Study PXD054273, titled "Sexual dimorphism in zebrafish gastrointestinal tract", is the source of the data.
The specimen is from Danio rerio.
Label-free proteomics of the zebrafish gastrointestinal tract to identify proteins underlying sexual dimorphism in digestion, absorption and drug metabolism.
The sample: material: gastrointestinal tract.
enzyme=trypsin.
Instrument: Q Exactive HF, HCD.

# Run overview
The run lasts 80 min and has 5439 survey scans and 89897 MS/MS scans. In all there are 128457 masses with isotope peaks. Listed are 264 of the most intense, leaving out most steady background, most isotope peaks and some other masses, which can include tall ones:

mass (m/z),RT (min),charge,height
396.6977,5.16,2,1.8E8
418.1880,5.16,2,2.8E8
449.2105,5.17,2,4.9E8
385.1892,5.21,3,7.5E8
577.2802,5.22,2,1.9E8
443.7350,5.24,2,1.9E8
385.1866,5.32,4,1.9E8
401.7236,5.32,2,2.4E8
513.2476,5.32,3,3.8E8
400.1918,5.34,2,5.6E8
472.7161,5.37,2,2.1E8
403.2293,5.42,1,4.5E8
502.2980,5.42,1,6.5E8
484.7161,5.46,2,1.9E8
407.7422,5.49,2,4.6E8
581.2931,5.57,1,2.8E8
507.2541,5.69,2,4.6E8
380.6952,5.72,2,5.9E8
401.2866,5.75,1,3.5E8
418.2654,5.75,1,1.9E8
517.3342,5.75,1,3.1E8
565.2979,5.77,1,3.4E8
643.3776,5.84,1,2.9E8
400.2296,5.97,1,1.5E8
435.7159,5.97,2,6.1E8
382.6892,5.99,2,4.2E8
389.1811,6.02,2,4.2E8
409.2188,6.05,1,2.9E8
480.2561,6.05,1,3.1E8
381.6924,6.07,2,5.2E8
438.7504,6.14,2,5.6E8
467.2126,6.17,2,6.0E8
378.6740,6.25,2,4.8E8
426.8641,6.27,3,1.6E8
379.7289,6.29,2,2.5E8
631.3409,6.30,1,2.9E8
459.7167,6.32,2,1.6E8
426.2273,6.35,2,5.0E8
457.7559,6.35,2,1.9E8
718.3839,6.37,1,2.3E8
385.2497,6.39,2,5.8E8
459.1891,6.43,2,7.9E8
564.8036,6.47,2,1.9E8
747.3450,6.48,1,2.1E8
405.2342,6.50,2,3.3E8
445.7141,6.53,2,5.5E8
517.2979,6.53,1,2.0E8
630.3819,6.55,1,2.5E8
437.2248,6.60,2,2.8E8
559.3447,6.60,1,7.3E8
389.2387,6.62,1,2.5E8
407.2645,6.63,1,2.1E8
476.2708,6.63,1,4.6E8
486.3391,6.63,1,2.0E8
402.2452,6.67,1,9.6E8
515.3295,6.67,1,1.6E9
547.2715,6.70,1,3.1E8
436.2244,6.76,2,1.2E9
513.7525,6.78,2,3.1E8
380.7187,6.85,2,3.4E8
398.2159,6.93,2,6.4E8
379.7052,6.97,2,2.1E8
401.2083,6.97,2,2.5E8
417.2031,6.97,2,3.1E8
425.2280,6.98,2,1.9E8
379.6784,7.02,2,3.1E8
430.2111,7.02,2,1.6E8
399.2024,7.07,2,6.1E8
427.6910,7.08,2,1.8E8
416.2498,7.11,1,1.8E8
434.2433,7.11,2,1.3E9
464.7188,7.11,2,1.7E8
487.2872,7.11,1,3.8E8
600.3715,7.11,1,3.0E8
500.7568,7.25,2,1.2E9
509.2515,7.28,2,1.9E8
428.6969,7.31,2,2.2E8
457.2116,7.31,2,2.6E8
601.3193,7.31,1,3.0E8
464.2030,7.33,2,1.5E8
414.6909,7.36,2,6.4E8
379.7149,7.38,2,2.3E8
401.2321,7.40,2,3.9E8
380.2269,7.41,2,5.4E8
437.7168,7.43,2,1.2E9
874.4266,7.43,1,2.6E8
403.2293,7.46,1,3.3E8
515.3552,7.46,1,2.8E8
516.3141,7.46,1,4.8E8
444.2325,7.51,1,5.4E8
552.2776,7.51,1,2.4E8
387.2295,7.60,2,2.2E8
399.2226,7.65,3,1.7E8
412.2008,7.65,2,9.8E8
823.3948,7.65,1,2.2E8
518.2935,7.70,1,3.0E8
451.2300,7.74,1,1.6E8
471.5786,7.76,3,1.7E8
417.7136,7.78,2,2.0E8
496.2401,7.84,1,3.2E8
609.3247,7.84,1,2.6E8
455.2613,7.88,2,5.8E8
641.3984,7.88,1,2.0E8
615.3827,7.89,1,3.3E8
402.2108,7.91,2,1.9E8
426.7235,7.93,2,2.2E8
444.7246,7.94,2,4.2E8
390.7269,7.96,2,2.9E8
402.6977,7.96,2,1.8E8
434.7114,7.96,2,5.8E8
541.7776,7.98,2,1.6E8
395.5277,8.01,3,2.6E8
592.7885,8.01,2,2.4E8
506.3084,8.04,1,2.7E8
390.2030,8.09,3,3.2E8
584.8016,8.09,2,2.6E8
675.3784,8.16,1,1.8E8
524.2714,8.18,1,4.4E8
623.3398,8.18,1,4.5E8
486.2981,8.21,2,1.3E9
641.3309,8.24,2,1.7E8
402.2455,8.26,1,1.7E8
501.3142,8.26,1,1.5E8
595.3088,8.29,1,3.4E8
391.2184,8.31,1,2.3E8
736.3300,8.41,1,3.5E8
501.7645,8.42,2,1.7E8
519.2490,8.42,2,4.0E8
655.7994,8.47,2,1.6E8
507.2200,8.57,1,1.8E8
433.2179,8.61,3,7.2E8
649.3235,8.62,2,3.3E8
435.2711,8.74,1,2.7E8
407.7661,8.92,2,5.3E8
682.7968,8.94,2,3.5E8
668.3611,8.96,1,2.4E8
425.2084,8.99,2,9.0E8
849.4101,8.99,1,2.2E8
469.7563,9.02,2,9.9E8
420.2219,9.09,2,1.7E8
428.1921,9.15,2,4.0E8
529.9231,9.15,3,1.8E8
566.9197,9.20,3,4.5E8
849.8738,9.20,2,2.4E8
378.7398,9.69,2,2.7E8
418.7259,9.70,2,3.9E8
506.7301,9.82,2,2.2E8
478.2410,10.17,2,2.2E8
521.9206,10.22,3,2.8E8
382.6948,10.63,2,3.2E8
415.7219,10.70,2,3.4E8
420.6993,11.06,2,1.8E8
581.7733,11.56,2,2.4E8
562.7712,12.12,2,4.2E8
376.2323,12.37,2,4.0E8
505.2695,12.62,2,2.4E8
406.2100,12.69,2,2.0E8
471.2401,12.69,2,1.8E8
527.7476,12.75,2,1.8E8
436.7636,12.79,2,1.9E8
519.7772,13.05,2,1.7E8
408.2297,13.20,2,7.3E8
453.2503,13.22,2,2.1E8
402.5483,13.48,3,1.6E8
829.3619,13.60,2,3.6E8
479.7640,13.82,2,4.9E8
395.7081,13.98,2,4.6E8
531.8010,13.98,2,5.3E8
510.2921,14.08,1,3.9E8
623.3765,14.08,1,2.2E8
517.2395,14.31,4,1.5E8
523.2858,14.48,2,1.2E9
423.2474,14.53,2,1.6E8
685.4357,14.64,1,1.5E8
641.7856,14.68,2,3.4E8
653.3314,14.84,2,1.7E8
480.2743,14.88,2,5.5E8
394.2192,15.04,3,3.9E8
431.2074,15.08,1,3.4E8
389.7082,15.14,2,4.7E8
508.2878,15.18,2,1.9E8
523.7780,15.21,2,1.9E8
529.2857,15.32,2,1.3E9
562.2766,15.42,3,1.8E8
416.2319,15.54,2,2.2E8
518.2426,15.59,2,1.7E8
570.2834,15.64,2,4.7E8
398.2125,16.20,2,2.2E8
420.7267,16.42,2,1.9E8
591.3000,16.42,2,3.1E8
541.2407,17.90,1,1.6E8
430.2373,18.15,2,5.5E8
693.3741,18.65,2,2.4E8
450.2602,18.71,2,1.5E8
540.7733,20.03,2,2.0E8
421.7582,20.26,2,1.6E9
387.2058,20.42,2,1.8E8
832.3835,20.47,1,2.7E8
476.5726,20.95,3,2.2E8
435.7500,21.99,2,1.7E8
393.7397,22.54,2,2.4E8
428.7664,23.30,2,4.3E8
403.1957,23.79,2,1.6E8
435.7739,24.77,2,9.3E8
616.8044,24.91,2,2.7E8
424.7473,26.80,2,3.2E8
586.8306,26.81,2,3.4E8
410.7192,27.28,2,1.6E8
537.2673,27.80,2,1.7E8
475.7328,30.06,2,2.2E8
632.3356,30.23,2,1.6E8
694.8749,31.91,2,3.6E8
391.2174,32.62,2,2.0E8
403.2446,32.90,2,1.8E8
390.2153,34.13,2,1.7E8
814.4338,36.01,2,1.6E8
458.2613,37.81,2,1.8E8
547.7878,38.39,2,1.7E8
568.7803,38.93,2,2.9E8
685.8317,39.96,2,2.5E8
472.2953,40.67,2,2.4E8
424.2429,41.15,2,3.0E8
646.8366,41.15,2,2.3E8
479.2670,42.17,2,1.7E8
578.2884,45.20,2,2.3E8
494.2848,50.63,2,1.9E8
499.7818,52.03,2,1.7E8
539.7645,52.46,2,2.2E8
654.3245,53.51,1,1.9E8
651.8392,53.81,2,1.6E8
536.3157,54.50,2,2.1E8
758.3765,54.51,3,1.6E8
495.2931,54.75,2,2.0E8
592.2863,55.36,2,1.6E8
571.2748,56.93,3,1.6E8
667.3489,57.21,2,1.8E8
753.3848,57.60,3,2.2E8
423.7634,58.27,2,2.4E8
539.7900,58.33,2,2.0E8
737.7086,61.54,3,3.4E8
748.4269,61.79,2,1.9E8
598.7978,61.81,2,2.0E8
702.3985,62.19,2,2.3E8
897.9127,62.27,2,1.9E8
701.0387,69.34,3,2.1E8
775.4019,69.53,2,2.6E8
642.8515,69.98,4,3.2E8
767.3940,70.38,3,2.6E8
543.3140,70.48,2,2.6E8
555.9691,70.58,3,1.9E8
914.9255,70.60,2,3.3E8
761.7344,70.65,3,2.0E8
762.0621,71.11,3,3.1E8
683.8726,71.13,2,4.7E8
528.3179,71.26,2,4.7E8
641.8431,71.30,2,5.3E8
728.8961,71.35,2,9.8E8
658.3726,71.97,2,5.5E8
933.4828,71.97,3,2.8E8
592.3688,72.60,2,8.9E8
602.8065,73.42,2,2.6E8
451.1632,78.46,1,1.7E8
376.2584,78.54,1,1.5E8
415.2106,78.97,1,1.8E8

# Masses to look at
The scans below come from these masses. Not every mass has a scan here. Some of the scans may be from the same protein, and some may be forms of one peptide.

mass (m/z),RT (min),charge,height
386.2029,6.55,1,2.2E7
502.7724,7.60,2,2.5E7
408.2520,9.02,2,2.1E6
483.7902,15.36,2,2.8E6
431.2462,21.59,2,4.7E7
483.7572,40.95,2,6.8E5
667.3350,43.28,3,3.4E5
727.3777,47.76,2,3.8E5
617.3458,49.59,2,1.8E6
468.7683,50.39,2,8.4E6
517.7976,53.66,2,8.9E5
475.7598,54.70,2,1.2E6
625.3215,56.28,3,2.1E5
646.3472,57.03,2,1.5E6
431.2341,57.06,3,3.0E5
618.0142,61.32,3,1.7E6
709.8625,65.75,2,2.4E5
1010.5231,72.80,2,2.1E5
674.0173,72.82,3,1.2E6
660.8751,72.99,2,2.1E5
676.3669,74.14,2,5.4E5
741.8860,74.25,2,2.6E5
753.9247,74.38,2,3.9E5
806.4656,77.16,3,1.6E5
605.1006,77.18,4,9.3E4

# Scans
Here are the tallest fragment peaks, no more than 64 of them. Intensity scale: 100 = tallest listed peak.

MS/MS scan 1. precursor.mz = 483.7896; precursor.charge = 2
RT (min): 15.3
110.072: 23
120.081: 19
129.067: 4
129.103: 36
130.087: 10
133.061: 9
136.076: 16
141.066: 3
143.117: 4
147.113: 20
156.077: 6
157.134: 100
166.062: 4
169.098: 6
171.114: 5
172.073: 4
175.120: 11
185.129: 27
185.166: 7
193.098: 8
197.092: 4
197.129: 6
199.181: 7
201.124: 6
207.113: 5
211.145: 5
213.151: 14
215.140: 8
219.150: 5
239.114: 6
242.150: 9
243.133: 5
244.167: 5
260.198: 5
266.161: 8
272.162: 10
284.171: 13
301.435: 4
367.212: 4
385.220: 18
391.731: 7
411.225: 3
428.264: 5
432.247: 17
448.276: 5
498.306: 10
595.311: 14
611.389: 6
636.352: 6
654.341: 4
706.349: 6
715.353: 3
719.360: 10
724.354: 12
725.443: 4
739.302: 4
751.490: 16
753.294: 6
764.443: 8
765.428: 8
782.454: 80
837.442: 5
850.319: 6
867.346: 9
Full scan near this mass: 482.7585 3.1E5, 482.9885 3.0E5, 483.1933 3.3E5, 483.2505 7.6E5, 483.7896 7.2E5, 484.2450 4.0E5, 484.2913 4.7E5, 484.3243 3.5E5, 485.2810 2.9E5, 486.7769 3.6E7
Ions assigned:
Imm-H: 110.07
y1-H2O: 129.10
y1-NH3: 130.09
int IG-CO: 143.12
y1: 147.11
a2: 157.13
int IG: 171.11
int GN: 172.07
b2: 185.13
int IT-H2O: 197.13
int IT: 215.14
int TH: 239.11
b3: 242.15
y2-H2O: 266.16
y2: 284.17
y3-H2O: 367.21
y3: 385.22
y7 2+: 391.73
y8 2+: 448.28
y4: 498.31
y5: 611.39
y7-H2O: 764.44
y7-NH3: 765.43
y7: 782.45
Peptide matches:
1. AIGNLITHK | high, 99%
From: Serine/threonine-protein phosphatase 6 regulatory subunit 2 isoform X1 (ppp6r2b, A0AC58HWN3)

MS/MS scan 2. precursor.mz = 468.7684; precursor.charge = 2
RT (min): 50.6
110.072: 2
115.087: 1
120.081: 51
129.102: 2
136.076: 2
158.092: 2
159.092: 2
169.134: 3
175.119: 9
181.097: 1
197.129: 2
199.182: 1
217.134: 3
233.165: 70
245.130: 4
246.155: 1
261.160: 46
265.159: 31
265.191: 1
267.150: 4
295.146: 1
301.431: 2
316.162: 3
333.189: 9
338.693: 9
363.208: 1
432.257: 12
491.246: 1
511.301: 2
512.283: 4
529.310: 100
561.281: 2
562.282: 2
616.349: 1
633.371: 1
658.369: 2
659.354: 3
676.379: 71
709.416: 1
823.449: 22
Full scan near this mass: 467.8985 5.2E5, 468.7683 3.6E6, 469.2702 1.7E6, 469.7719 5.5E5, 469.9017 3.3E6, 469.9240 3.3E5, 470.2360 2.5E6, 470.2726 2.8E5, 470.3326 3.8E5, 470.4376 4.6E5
Ions assigned:
Imm-F: 120.08
y1-NH3: 158.09
int PV-CO: 169.13
y1: 175.12
int PV: 197.13
int FP-CO: 217.13
a2: 233.17
int FP: 245.13
y2: 246.16
b2: 261.16
y5 2+: 265.16
int FF-CO: 267.15
int FF: 295.15
y3-NH3: 316.16
y3: 333.19
y6 2+: 338.69
y4: 432.26
y5-H2O: 511.30
y5-NH3: 512.28
y5: 529.31
y6-H2O: 658.37
y6-NH3: 659.35
y6: 676.38
y7: 823.45
Peptide matches:
1. IFFPVSAR | high, 99%
From: ATPase H+-transporting accessory protein 1b (atp6ap1b, A2AR67)

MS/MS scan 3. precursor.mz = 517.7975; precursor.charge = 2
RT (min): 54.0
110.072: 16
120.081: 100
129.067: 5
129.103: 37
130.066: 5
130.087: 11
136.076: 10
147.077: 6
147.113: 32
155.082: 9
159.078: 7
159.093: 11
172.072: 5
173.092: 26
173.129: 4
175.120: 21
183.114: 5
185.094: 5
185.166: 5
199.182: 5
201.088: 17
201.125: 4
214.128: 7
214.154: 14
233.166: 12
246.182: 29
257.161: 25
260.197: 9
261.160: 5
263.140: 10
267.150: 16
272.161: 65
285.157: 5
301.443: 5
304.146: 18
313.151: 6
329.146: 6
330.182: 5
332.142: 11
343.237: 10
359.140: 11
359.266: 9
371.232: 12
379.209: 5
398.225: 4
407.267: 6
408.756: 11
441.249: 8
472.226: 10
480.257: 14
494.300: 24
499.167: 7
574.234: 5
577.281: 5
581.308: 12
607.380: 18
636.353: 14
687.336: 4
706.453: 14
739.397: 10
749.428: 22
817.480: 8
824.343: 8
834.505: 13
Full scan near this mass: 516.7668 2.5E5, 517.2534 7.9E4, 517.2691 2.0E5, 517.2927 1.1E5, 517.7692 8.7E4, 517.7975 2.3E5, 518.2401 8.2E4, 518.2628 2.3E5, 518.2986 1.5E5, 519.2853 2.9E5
Ions assigned:
Imm-F: 120.08
y1-H2O: 129.10
y1-NH3: 130.09
y1: 147.11
a2: 173.09
b2: 201.09
y2: 260.20
b3: 329.15
y3: 407.27
y7-H2O 2+: 408.76
y4: 494.30
y5: 607.38
y6: 706.45
y7-NH3: 817.48
y7: 834.51
Peptide matches:
1. AEQVISFLK | high, 99%
From: Serine/threonine-protein phosphatase 6 regulatory subunit 2 isoform X1 (ppp6r2b, A0AC58HWN3)

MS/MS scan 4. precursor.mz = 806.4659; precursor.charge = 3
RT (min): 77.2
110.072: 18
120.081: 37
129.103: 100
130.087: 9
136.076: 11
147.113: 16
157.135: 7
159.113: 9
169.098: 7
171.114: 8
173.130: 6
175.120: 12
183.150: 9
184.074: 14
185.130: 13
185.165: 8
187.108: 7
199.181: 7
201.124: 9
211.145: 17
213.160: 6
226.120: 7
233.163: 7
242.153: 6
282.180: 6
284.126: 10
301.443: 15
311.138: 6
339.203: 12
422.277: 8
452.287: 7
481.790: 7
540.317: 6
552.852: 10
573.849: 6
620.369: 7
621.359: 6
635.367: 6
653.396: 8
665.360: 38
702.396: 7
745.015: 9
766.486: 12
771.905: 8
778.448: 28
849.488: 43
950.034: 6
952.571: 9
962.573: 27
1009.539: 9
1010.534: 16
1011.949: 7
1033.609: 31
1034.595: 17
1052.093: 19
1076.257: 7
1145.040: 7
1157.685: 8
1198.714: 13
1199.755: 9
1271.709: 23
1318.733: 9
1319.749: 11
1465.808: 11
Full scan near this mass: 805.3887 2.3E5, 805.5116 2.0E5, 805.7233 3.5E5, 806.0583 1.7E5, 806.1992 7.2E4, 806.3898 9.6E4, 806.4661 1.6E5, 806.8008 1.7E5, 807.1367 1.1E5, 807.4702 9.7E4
Ions assigned:
Imm-F: 120.08
y1-H2O: 129.10
y1-NH3: 130.09
y1: 147.11
int IA-CO: 157.14
a2: 159.11
b2-H2O: 169.10
int IG: 171.11
int LS-CO: 173.13
int IA: 185.13
b2: 187.11
int LS: 201.12
int PQ: 226.12
int QI: 242.15
int PQI: 339.20
y3: 422.28
int PQIL: 452.29
y9 2+: 481.79
b5: 540.32
y11 2+: 573.85
b6: 653.40
y6: 665.36
b7: 766.49
y7: 778.45
y8: 849.49
b9: 952.57
y9: 962.57
y10: 1033.61
y20 2+: 1052.09
b12: 1271.71
y13: 1318.73
y14: 1465.81
Peptide matches:
1. SVKPQILSVFGDIALAIGGEFKK | high, 99%
From: Importin subunit beta-1 (kpnb1, A0A0R4IMZ8)

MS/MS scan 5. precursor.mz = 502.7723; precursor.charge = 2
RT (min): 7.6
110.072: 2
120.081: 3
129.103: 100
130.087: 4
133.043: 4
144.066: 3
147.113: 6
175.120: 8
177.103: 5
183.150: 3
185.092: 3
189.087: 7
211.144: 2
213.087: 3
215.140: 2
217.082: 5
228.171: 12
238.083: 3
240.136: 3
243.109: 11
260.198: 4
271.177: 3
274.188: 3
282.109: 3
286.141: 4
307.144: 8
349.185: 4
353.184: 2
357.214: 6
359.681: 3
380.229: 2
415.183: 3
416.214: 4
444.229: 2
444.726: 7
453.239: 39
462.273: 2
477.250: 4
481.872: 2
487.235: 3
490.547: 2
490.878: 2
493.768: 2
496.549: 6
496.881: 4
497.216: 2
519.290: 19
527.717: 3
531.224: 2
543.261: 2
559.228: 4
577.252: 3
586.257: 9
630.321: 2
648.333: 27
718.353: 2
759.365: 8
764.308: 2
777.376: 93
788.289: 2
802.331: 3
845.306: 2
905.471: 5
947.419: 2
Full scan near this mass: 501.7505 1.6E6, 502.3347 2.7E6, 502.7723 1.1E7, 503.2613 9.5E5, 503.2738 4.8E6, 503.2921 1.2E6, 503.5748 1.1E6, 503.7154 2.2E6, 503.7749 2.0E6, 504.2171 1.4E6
Ions assigned:
y1: 175.12
b2-NH3: 211.14
b2: 228.17
y3: 349.19
b3: 357.21
y8-H2O 2+: 444.23
y8-NH3 2+: 444.73
y8 2+: 453.24
y4: 462.27
precursor-H2O 2+: 493.77
y5: 519.29
y6-H2O: 630.32
y6: 648.33
y7-H2O: 759.37
y7: 777.38
y8: 905.47
Peptide matches:
1. VKEEGLSSR | high, 99%
From: VAMP (vesicle-associated membrane protein)-associated protein B and C (vapb, Q6P2B0)

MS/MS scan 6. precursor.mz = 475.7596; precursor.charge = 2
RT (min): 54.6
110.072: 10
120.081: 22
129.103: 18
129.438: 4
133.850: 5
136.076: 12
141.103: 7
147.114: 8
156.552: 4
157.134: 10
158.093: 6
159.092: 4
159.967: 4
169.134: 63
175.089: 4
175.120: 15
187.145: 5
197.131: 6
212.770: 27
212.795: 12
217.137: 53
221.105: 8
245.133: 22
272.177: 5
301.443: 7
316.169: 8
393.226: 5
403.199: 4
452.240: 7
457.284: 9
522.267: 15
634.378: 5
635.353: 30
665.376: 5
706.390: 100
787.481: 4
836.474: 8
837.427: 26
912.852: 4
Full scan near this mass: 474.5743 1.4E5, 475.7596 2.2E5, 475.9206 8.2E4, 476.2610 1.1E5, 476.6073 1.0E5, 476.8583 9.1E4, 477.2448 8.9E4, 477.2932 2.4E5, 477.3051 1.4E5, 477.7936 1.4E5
Ions assigned:
Imm-F: 120.08
y1-NH3: 158.09
y1: 175.12
a2: 217.14
b2: 245.13
b3: 316.17
y3: 393.23
y4: 522.27
y5: 635.35
y6: 706.39
y7: 837.43
Peptide matches:
1. LMALEFAR | high, 99%
From: Epidermal retinol dehydrogenase 2 (sdr16c5b, Q7SZ49)

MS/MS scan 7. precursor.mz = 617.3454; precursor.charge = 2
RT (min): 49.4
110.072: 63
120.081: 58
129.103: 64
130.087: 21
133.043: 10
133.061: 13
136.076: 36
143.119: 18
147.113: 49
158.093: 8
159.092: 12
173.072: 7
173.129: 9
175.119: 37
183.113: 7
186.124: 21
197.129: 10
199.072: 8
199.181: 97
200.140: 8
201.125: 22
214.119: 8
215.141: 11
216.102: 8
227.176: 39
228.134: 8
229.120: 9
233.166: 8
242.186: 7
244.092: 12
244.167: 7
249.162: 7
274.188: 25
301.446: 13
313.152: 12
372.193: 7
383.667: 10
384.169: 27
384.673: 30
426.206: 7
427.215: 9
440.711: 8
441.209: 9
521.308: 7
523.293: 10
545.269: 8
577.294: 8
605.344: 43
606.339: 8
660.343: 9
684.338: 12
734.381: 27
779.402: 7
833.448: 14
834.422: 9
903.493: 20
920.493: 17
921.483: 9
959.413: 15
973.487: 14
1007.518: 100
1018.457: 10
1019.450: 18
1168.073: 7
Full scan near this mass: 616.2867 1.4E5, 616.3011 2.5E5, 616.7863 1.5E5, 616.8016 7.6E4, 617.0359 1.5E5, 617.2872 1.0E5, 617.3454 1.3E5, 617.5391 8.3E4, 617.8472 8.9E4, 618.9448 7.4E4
Ions assigned:
Imm-F: 120.08
y1-NH3: 158.09
y1: 175.12
a2: 199.18
b2: 227.18
y5: 605.34
y6: 734.38
y7: 833.45
y8: 920.49
y9: 1007.52
Peptide matches:
1. LISSVEPVSFR | high, 99%
From: Serine/threonine-protein phosphatase 6 regulatory subunit 2 isoform X1 (ppp6r2b, A0AC58HWN3)

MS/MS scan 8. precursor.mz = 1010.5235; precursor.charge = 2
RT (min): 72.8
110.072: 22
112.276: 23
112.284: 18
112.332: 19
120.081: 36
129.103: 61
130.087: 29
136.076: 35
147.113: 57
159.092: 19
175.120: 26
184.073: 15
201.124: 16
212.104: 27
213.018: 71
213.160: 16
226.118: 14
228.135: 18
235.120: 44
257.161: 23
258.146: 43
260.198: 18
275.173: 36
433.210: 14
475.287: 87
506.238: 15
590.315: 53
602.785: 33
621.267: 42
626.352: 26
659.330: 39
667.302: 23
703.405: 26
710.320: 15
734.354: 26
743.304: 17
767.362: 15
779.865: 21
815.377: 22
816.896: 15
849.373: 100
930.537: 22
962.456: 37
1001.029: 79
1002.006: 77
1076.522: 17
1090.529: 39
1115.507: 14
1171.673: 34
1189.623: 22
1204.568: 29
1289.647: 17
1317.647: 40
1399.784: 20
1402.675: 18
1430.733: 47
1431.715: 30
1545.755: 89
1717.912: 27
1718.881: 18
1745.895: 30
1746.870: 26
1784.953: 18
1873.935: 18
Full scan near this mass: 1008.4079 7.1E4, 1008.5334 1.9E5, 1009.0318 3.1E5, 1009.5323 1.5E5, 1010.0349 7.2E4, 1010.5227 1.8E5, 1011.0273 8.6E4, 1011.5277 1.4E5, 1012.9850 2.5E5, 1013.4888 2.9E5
Ions assigned:
y1-H2O: 129.10
y1-NH3: 130.09
Imm-Y: 136.08
y1: 147.11
int SL: 201.12
int NL: 228.14
y2-H2O: 257.16
y2-NH3: 258.15
y2: 275.17
y4: 475.29
b4: 506.24
y5: 590.32
b10 2+: 602.79
b5: 621.27
b11 2+: 659.33
y6: 703.41
b6: 734.35
b14 2+: 816.90
b7: 849.37
y8: 930.54
b8: 962.46
precursor-NH3 2+: 1002.01
b9: 1090.53
y10: 1171.67
b10: 1204.57
a11: 1289.65
b11: 1317.65
y12: 1399.78
b12: 1430.73
b13: 1545.76
b15: 1745.90
b16: 1873.94
Peptide matches:
1. AYRDDIDLQNLIDSLQK | high, 99%
From: Tetraspanin-14 isoform X1 (tspan14, A0AC58H262)

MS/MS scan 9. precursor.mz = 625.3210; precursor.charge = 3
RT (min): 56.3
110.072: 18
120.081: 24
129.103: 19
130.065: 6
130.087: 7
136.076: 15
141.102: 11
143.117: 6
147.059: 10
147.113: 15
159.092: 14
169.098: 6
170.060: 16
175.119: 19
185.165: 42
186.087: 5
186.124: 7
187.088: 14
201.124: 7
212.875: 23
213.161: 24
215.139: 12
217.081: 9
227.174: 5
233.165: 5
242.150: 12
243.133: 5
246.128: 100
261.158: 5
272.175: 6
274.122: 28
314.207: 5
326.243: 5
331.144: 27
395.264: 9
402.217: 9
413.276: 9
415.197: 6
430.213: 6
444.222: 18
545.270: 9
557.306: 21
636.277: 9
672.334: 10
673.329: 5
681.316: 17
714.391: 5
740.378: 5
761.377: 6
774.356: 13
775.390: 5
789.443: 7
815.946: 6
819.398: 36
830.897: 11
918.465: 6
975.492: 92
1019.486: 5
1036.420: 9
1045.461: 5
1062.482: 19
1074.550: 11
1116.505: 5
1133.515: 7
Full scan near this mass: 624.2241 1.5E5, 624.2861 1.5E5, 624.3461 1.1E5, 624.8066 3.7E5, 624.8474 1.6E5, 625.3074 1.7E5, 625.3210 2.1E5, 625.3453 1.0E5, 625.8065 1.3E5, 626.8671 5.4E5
Ions assigned:
Imm-W: 159.09
y1: 175.12
a2: 185.17
b2: 213.16
b3: 326.24
y12 2+: 681.32
y13 2+: 774.36
y14 2+: 830.90
y10: 1133.52
Peptide matches:
1. LVLWDINEDGNKETAR as its M+1 isotope | fairly high, 90%
From: Epidermal retinol dehydrogenase 2 (sdr16c5b, Q7SZ49)

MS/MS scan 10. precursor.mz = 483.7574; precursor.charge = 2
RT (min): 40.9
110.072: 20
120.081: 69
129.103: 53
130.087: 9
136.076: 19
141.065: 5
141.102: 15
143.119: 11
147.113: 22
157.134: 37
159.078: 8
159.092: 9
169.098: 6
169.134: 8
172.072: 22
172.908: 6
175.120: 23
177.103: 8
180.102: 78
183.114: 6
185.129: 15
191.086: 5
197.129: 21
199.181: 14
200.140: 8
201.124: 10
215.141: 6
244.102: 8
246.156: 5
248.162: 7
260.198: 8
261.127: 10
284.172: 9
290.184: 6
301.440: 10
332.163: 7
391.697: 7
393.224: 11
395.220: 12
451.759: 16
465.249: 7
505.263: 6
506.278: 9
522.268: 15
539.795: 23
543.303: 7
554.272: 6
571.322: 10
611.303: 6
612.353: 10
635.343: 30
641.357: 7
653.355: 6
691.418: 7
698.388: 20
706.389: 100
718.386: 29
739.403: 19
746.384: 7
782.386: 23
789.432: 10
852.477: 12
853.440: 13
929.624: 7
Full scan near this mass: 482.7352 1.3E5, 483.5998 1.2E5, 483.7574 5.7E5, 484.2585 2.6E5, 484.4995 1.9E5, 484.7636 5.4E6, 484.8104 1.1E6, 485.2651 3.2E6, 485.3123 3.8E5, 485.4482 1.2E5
Against scan 6, this peptide measures about 16.00 Da heavier. The peaks in common include scan 6's y1, y3, y4 and y6. Moved by the same mass: scan 6's b2 to 261.13, b3 to 332.16.
Ions assigned:
Imm-F: 120.08
y1: 175.12
b2-CH4SO: 197.13
y2: 246.16
b2: 261.13
b3: 332.16
y3: 393.22
precursor-CH4SO 2+: 451.76
y4: 522.27
y6: 706.39
y7-CH4SO: 789.43
Peptide matches:
1. LM[Oxidation]ALEFAR | high, 99%
From: Epidermal retinol dehydrogenase 2 (sdr16c5b, Q7SZ49)

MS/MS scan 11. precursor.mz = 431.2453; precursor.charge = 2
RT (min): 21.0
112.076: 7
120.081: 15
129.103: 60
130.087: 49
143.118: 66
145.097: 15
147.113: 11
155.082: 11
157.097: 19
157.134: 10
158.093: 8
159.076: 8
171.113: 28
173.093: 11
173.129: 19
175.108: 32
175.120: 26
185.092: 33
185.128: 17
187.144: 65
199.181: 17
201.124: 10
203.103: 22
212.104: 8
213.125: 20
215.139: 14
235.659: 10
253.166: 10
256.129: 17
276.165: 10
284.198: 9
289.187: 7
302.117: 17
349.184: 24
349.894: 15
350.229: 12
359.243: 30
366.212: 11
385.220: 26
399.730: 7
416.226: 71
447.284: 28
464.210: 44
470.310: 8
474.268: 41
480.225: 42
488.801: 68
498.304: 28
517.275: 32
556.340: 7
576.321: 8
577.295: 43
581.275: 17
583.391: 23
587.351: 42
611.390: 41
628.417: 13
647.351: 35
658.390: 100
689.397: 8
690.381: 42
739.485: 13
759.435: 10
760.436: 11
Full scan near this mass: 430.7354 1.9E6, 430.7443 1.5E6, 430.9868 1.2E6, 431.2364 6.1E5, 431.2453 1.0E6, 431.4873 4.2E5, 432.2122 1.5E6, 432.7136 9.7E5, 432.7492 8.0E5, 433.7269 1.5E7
Ions assigned:
y1-H2O: 129.10
y1-NH3: 130.09
y1: 147.11
a2: 187.14
y2-NH3: 201.12
b2: 215.14
y3: 289.19
y5: 576.32
y6: 647.35
y7: 760.44
Peptide matches:
1. TLATWAAK | fairly high, 85%
2. TTALDLAR as its M+1 isotope | very low, 10%
The fragments do not clearly separate these candidates.
From: Importin subunit beta-1 (kpnb1, A0A0R4IMZ8)
Another precursor seems to contribute: IRDLLKPGM[Oxidation]VTGM[Oxidation]TR [z=4] - y1 175.12, y2 276.17, b3 385.22, y4 480.23, b4 498.30, y5 581.28, b5 611.39, b6 739.49

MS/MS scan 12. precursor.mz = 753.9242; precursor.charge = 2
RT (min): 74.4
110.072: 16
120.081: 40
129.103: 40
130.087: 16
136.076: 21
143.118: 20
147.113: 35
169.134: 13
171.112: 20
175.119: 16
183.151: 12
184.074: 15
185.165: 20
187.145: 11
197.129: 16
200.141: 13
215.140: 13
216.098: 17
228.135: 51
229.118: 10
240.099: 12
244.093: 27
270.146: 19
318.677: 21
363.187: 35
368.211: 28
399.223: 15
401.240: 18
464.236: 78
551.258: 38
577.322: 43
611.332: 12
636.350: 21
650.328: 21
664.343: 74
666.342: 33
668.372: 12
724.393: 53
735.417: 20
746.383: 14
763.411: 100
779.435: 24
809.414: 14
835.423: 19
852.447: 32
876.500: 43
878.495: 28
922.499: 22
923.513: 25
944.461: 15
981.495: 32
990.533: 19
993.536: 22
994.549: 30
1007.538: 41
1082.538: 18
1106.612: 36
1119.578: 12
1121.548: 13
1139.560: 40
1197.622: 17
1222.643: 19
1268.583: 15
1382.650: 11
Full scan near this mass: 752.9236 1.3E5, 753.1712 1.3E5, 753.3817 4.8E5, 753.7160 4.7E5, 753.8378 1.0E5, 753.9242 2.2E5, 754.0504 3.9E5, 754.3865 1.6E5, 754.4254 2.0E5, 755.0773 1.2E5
Ions assigned:
Imm-F: 120.08
y1-H2O: 129.10
y1-NH3: 130.09
y1: 147.11
b3-H2O: 270.15
b4: 401.24
b6-H2O: 611.33
y6: 666.34
y7: 779.44
y8: 878.50
y9-NH3: 990.53
y9: 1007.54
y10: 1106.61
Peptide matches:
1. VSTLVEVLGSDFLK | fairly high, 90%
From: Importin subunit beta-1 (kpnb1, A0A0R4IMZ8)

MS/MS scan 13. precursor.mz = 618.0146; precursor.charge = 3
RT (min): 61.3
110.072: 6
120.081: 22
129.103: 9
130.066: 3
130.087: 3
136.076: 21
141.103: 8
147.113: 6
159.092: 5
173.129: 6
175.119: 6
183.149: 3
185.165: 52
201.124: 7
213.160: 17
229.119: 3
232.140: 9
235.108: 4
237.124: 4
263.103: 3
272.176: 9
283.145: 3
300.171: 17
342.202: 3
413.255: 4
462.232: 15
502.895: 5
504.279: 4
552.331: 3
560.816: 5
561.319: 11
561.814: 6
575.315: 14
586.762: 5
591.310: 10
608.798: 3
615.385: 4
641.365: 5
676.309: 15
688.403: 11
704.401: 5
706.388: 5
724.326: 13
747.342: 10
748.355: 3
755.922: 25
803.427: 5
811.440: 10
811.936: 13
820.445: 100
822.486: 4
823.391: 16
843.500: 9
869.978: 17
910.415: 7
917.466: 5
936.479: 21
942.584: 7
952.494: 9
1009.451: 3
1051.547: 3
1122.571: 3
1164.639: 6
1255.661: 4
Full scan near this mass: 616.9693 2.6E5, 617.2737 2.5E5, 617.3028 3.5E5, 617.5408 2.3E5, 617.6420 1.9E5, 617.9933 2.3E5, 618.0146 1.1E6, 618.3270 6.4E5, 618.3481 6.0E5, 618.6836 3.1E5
Ions assigned:
y1: 175.12
a2: 185.17
int VE-CO: 201.12
b2: 213.16
int VE: 229.12
y2: 232.14
b3: 342.20
y4: 462.23
y5: 575.32
y6: 688.40
y12 2+: 706.39
y13 2+: 755.92
y7: 803.43
y14-H2O 2+: 811.44
y14-NH3 2+: 811.94
y14 2+: 820.45
b7: 822.49
y15 2+: 869.98
y8: 917.47
b10: 1164.64
y11: 1255.66
Peptide matches:
1. LVEVRPQINDLLTEGR | high, 99%
From: Importin subunit beta-1 (kpnb1, A0A0R4IMZ8)
Another precursor seems to contribute: KYPLLIDVYAGPC[Carbamidomethyl]SQK [z=3] - y1 147.11, b5 615.39, y6 676.31, y7 747.34, b7 843.50, y8 910.42

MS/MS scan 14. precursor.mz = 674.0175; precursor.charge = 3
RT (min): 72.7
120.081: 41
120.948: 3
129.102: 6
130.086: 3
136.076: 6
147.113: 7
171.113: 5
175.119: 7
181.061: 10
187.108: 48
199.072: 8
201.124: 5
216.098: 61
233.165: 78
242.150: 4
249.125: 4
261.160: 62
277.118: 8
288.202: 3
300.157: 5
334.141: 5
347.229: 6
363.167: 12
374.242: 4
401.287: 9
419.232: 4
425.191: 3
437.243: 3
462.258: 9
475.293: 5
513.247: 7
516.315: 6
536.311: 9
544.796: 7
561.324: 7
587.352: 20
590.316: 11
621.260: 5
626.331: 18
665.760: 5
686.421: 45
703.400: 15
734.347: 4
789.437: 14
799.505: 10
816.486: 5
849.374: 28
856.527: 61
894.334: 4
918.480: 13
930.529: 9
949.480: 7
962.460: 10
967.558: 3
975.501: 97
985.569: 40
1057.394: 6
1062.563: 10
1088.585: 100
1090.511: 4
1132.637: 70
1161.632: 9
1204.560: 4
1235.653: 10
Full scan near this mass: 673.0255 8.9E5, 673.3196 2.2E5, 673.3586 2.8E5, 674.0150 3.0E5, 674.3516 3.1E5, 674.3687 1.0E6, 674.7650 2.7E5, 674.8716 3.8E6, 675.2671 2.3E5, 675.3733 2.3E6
The same neutral mass as scan 8, in a different charge state and at about the same time. Shared peaks include that scan's b8, b9, b10, y1, y4, y5, y6 and y8.
Ions assigned:
y1-H2O: 129.10
y1-NH3: 130.09
Imm-Y: 136.08
y1: 147.11
b7 2+: 425.19
y4: 475.29
y5: 590.32
b5: 621.26
y6: 703.40
b6: 734.35
y7: 816.49
b7: 849.37
y8: 930.53
b8: 962.46
b9: 1090.51
b10: 1204.56
Peptide matches:
1. AYRDDIDLQNLIDSLQK | fairly high, 90%
From: Tetraspanin-14 isoform X1 (tspan14, A0AC58H262)

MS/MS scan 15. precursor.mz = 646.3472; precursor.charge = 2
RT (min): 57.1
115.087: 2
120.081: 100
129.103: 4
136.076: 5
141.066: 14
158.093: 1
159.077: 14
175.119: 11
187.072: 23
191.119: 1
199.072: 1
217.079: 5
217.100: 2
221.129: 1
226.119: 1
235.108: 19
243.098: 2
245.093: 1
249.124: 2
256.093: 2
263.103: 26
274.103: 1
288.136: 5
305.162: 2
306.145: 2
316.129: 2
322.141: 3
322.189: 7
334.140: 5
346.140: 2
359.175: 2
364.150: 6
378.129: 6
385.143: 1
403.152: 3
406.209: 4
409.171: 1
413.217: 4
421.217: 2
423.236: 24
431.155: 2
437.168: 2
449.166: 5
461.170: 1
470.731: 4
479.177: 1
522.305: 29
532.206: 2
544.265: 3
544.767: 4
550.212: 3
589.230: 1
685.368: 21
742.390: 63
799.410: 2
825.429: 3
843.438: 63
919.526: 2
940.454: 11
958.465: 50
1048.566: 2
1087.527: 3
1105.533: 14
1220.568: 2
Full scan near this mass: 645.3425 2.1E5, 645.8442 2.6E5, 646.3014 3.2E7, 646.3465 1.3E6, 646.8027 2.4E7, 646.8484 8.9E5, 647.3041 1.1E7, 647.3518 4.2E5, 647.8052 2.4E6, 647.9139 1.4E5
Ions assigned:
Imm-F: 120.08
y1-H2O: 129.10
b2-H2O: 226.12
y8: 919.53
y9: 1048.57
Peptide matches:
1. DKEDFLGQVLK | low, 60%
From: Serine/threonine-protein phosphatase 6 regulatory subunit 2 isoform X1 (ppp6r2b, A0AC58HWN3), if the peptide is right
Another precursor seems to contribute: ADFDTGYVTFR [z=2] - y1 175.12, b2 187.07, y2 322.19, b3 334.14, y3 423.24, b4 449.17, y4 522.31, b5 550.21, y5 685.37, y6 742.39, y7 843.44, y8 958.47, y9 1105.53

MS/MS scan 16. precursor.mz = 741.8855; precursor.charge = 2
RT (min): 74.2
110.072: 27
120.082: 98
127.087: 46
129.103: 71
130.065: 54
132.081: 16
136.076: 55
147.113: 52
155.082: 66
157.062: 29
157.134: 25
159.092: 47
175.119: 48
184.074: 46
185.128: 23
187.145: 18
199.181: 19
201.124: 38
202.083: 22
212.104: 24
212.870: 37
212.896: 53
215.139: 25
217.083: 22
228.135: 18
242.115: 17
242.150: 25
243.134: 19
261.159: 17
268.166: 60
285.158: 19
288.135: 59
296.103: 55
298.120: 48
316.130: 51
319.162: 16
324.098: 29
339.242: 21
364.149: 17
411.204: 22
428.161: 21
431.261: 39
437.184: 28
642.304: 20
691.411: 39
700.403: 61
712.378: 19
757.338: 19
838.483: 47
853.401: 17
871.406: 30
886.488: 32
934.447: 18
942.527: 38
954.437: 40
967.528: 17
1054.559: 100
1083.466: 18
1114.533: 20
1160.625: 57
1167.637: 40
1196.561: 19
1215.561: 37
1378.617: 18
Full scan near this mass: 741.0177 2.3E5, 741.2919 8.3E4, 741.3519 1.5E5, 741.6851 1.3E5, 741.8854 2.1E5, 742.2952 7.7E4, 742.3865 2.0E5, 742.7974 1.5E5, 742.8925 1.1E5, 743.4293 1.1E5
Ions assigned:
Imm-F: 120.08
y1-H2O: 129.10
y1: 147.11
Imm-W: 159.09
int ANV: 285.16
a2: 288.14
b2-H2O: 298.12
b2: 316.13
int SEF: 364.15
b3-H2O: 411.20
y4: 431.26
y6: 691.41
y7: 838.48
y8: 967.53
y9: 1054.56
y10: 1167.64
Peptide matches:
1. EWISEFFLANVK | high, 99%
From: Tetraspanin-14 isoform X1 (tspan14, A0AC58H262)

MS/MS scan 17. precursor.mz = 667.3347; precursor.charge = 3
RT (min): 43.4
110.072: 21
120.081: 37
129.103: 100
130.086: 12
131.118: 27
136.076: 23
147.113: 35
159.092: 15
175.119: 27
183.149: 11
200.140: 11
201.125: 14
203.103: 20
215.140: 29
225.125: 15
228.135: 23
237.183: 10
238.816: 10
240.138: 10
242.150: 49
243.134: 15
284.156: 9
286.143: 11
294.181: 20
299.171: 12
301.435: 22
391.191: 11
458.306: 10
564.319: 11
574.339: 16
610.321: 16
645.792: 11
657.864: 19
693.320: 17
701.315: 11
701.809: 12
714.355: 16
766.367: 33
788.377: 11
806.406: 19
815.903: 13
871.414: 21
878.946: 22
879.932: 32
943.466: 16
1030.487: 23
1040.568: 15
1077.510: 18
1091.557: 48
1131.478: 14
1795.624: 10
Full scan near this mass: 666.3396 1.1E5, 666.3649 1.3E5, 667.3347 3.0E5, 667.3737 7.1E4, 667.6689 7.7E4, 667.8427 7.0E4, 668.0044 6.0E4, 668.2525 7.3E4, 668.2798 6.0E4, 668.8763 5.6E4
Ions assigned:
Imm-H: 110.07
y1: 175.12
b2-NH3: 225.13
b2: 242.15
y11 2+: 645.79
y6: 693.32
y12-NH3 2+: 701.32
y13 2+: 766.37
y7: 806.41
y14 2+: 815.90
y15-NH3 2+: 871.41
y15 2+: 879.93
y8: 943.47
y9: 1030.49
Peptide matches:
1. LQQVLQMESHIQSTSDR | high, 99%
From: Importin subunit beta-1 (kpnb1, A0A0R4IMZ8)

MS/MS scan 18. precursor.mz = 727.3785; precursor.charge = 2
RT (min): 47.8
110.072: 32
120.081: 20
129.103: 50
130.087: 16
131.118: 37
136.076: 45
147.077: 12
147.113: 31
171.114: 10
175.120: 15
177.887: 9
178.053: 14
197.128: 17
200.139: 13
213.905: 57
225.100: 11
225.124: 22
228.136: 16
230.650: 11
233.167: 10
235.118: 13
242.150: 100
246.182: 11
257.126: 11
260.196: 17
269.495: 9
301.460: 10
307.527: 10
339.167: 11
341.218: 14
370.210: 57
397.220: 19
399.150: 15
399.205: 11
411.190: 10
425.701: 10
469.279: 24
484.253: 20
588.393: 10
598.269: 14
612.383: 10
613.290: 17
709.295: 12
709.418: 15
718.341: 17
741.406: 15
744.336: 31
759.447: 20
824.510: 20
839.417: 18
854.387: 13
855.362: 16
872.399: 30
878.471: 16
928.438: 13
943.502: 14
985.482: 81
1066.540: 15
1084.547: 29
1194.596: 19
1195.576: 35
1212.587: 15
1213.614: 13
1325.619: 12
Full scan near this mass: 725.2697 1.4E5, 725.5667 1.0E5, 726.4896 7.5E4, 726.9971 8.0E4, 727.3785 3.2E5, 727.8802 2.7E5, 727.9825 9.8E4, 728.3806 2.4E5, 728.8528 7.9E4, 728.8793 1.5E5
Relative to scan 17, this peptide measures about 546.24 Da lighter. Shared peaks include that scan's b2. Shifted by that mass: scan 17's y6 to 147.08 (y1 here), y8 to 397.22 (y3 here), y9 to 484.25 (y4 here).
Ions assigned:
Imm-H: 110.07
y1: 147.08
int QV-CO: 200.14
int SH: 225.10
b2-NH3: 225.12
int QV: 228.14
b2: 242.15
int QQ: 257.13
int QVL: 341.22
b3: 370.21
y3: 397.22
b4: 469.28
y4: 484.25
y5: 613.29
y6: 744.34
y7-H2O: 854.39
y7-NH3: 855.36
y7: 872.40
y8: 985.48
y9-H2O: 1066.54
y9: 1084.55
b10: 1194.60
y10-NH3: 1195.58
Peptide matches:
1. LQQVLQMESHIQ | high, 99%
From: Importin subunit beta-1 (kpnb1, A0A0R4IMZ8)

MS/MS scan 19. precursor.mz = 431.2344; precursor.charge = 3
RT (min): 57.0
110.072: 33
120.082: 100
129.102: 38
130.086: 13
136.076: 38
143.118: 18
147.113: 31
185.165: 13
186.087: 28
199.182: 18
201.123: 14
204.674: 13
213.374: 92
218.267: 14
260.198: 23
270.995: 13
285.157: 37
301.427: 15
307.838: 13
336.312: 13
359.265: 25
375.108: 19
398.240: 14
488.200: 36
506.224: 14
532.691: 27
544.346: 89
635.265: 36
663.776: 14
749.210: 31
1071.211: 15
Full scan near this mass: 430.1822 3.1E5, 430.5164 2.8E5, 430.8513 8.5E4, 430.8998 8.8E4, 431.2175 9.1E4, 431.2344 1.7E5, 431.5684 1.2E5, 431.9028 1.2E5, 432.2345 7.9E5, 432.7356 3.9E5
Ions assigned:
Imm-F: 120.08
y1-H2O: 129.10
y1-NH3: 130.09
y1: 147.11
y2: 260.20
int GQV: 285.16
y3: 359.27
int LGQV: 398.24
b4: 488.20
y5: 544.35
b5: 635.27
Peptide matches:
1. DKEDFLGQVLK | high, 99%
From: Serine/threonine-protein phosphatase 6 regulatory subunit 2 isoform X1 (ppp6r2b, A0AC58HWN3)

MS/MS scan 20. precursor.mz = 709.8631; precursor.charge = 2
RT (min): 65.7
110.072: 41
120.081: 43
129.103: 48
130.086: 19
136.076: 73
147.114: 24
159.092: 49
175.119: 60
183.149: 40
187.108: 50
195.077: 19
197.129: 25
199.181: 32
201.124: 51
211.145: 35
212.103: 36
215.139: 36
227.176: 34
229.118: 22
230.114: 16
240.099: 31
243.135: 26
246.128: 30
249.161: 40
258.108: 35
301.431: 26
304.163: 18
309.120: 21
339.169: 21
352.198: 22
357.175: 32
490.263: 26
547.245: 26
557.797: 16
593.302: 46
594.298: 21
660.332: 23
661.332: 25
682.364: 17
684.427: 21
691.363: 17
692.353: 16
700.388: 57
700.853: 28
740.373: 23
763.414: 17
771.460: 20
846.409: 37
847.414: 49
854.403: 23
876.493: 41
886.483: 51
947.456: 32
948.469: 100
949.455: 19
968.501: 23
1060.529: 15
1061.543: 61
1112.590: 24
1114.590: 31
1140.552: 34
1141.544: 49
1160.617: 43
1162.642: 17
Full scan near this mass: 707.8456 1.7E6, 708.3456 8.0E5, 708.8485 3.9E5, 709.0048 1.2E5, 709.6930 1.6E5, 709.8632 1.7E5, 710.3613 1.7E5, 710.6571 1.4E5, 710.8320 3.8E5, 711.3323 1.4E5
Ions assigned:
Imm-W: 159.09
y1: 175.12
a2: 230.11
b2-H2O: 240.10
b2: 258.11
y2: 304.16
b3-H2O: 339.17
b3: 357.18
y4: 547.25
y5: 660.33
y5 M+1: 661.33
y6: 846.41
y6 M+1: 847.41
y7: 947.46
y8: 1060.53
Peptide matches:
1. QEVLTWLNEER as its M+2 isotope | high, 99%
From: Serine/threonine-protein phosphatase 6 regulatory subunit 2 isoform X1 (ppp6r2b, A0AC58HWN3)

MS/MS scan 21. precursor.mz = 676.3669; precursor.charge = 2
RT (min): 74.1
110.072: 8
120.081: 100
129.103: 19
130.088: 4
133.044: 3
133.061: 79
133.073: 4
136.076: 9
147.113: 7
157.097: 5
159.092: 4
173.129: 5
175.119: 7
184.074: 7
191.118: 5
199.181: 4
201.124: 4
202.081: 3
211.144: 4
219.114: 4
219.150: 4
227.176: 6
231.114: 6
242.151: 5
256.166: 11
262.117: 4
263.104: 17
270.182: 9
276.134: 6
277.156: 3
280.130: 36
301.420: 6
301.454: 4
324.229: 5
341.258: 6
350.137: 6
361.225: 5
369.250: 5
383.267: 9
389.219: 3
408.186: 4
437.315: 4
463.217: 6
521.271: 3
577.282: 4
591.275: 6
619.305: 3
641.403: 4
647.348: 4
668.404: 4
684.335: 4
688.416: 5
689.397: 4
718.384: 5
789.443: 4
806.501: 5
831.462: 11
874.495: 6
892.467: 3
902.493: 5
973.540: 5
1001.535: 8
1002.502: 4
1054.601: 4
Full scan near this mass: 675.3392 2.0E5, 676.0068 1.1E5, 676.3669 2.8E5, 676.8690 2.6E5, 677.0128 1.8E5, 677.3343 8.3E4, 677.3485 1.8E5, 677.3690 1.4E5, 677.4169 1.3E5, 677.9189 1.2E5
Ions assigned:
Imm-F: 120.08
a2: 129.10
y1: 133.06
Imm-Y: 136.08
b2: 157.10
int AF-CO: 191.12
int LL-CO: 199.18
int AF: 219.11
int LL: 227.18
int LGA: 242.15
b3: 256.17
y2-H2O: 262.12
y2-NH3: 263.10
int GVL: 270.18
int GAF: 276.13
int YL: 277.16
y2: 280.13
a4: 341.26
int GEY: 350.14
b4: 369.25
int GVLL: 383.27
int LGAF: 389.22
y4: 408.19
int LGEY: 463.22
y5: 521.27
b7: 668.40
y6: 684.34
b8: 831.46
b11-H2O: 1054.60
Peptide matches:
1. VGVLLGEYLGAFN | high, 99%
From: Epidermal retinol dehydrogenase 2 (sdr16c5b, Q7SZ49)

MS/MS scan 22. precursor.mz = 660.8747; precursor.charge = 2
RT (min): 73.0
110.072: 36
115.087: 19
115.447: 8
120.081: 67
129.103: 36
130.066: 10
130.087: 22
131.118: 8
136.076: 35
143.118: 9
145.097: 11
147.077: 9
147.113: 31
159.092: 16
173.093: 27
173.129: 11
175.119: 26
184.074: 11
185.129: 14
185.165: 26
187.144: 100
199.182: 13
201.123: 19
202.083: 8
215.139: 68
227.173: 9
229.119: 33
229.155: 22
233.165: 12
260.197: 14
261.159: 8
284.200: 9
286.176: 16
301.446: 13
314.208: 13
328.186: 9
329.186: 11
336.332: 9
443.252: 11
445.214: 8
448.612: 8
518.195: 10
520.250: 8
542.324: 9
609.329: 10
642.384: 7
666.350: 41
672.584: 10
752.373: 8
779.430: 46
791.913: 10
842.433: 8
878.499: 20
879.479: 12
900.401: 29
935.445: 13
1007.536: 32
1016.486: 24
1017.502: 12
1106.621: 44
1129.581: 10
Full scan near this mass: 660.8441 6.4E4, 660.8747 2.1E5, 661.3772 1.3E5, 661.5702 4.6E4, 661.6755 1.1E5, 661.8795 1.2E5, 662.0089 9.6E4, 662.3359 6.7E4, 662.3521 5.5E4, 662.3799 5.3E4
Compared with scan 12, this peptide measures about 186.10 Da lighter. The peaks in common include that scan's y1, y6, y7, y8, y9 and y10. Moved by the same mass: that scan's b4 to 215.14 (b2 here).
Ions assigned:
Imm-F: 120.08
y1-H2O: 129.10
y1-NH3: 130.09
y1: 147.11
a2: 187.14
int VE-CO: 201.12
b2: 215.14
int VE: 229.12
int FL-CO: 233.17
y2: 260.20
int FL: 261.16
b3: 314.21
int VEV: 328.19
b4: 443.25
b5: 542.32
y5: 609.33
y6: 666.35
y7: 779.43
y8: 878.50
y9: 1007.54
y10: 1106.62
Peptide matches:
1. TLVEVLGSDFLK | high, 99%
From: Importin subunit beta-1 (kpnb1, A0A0R4IMZ8)

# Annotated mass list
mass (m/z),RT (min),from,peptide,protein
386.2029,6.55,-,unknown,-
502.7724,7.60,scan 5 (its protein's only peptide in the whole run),VKEEGLSSR,vapb (rests on one peptide)
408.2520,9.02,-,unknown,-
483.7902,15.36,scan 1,AIGNLITHK,ppp6r2b
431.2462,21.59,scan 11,TLATWAAK,kpnb1
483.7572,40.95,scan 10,LM[Oxidation]ALEFAR,sdr16c5b
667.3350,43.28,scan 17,LQQVLQMESHIQSTSDR,kpnb1
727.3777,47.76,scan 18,LQQVLQMESHIQ,kpnb1
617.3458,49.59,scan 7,LISSVEPVSFR,ppp6r2b
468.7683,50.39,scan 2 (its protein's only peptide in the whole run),IFFPVSAR,atp6ap1b (rests on one peptide)
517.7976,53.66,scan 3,AEQVISFLK,ppp6r2b
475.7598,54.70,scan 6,LMALEFAR,sdr16c5b
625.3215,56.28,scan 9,LVLWDINEDGNKETAR as its M+1 isotope,sdr16c5b
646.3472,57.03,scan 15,DKEDFLGQVLK (uncertain),"ppp6r2b, if the peptide is right"
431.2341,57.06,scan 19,DKEDFLGQVLK,ppp6r2b
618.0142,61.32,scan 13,LVEVRPQINDLLTEGR,kpnb1
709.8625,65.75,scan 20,QEVLTWLNEER as its M+2 isotope,ppp6r2b
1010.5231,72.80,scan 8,AYRDDIDLQNLIDSLQK,tspan14
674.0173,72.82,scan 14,AYRDDIDLQNLIDSLQK,tspan14
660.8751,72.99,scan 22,TLVEVLGSDFLK,kpnb1
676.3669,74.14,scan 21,VGVLLGEYLGAFN,sdr16c5b
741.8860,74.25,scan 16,EWISEFFLANVK,tspan14
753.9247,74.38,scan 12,VSTLVEVLGSDFLK,kpnb1
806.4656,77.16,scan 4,SVKPQILSVFGDIALAIGGEFKK,kpnb1
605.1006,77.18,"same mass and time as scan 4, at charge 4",SVKPQILSVFGDIALAIGGEFKK,kpnb1

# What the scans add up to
- Scans 1, 3, 7, 19 and 20: 5 peptides of Serine/threonine-protein phosphatase 6 regulatory subunit 2 isoform X1 (ppp6r2b, A0AC58HWN3). These scans cover residues 127-155 and 169-190 of its 861 residues. Scan 15 may belong here too.
- Scans 4, 11, 12, 13, 17, 18 and 22: 7 peptides of Importin subunit beta-1 (kpnb1, A0A0R4IMZ8). These scans cover residues 558-574, 632-645, 708-730, 836-851 and 860-867 of its 876 residues.
- Scans 6, 9, 10 and 21: 3 peptides of Epidermal retinol dehydrogenase 2 (sdr16c5b, Q7SZ49). These scans cover residues 51-58, 63-78 and 281-293 of its 306 residues.
- Scans 8, 14 and 16: 2 peptides of Tetraspanin-14 isoform X1 (tspan14, A0AC58H262). These scans cover residues 125-153 of its 275 residues.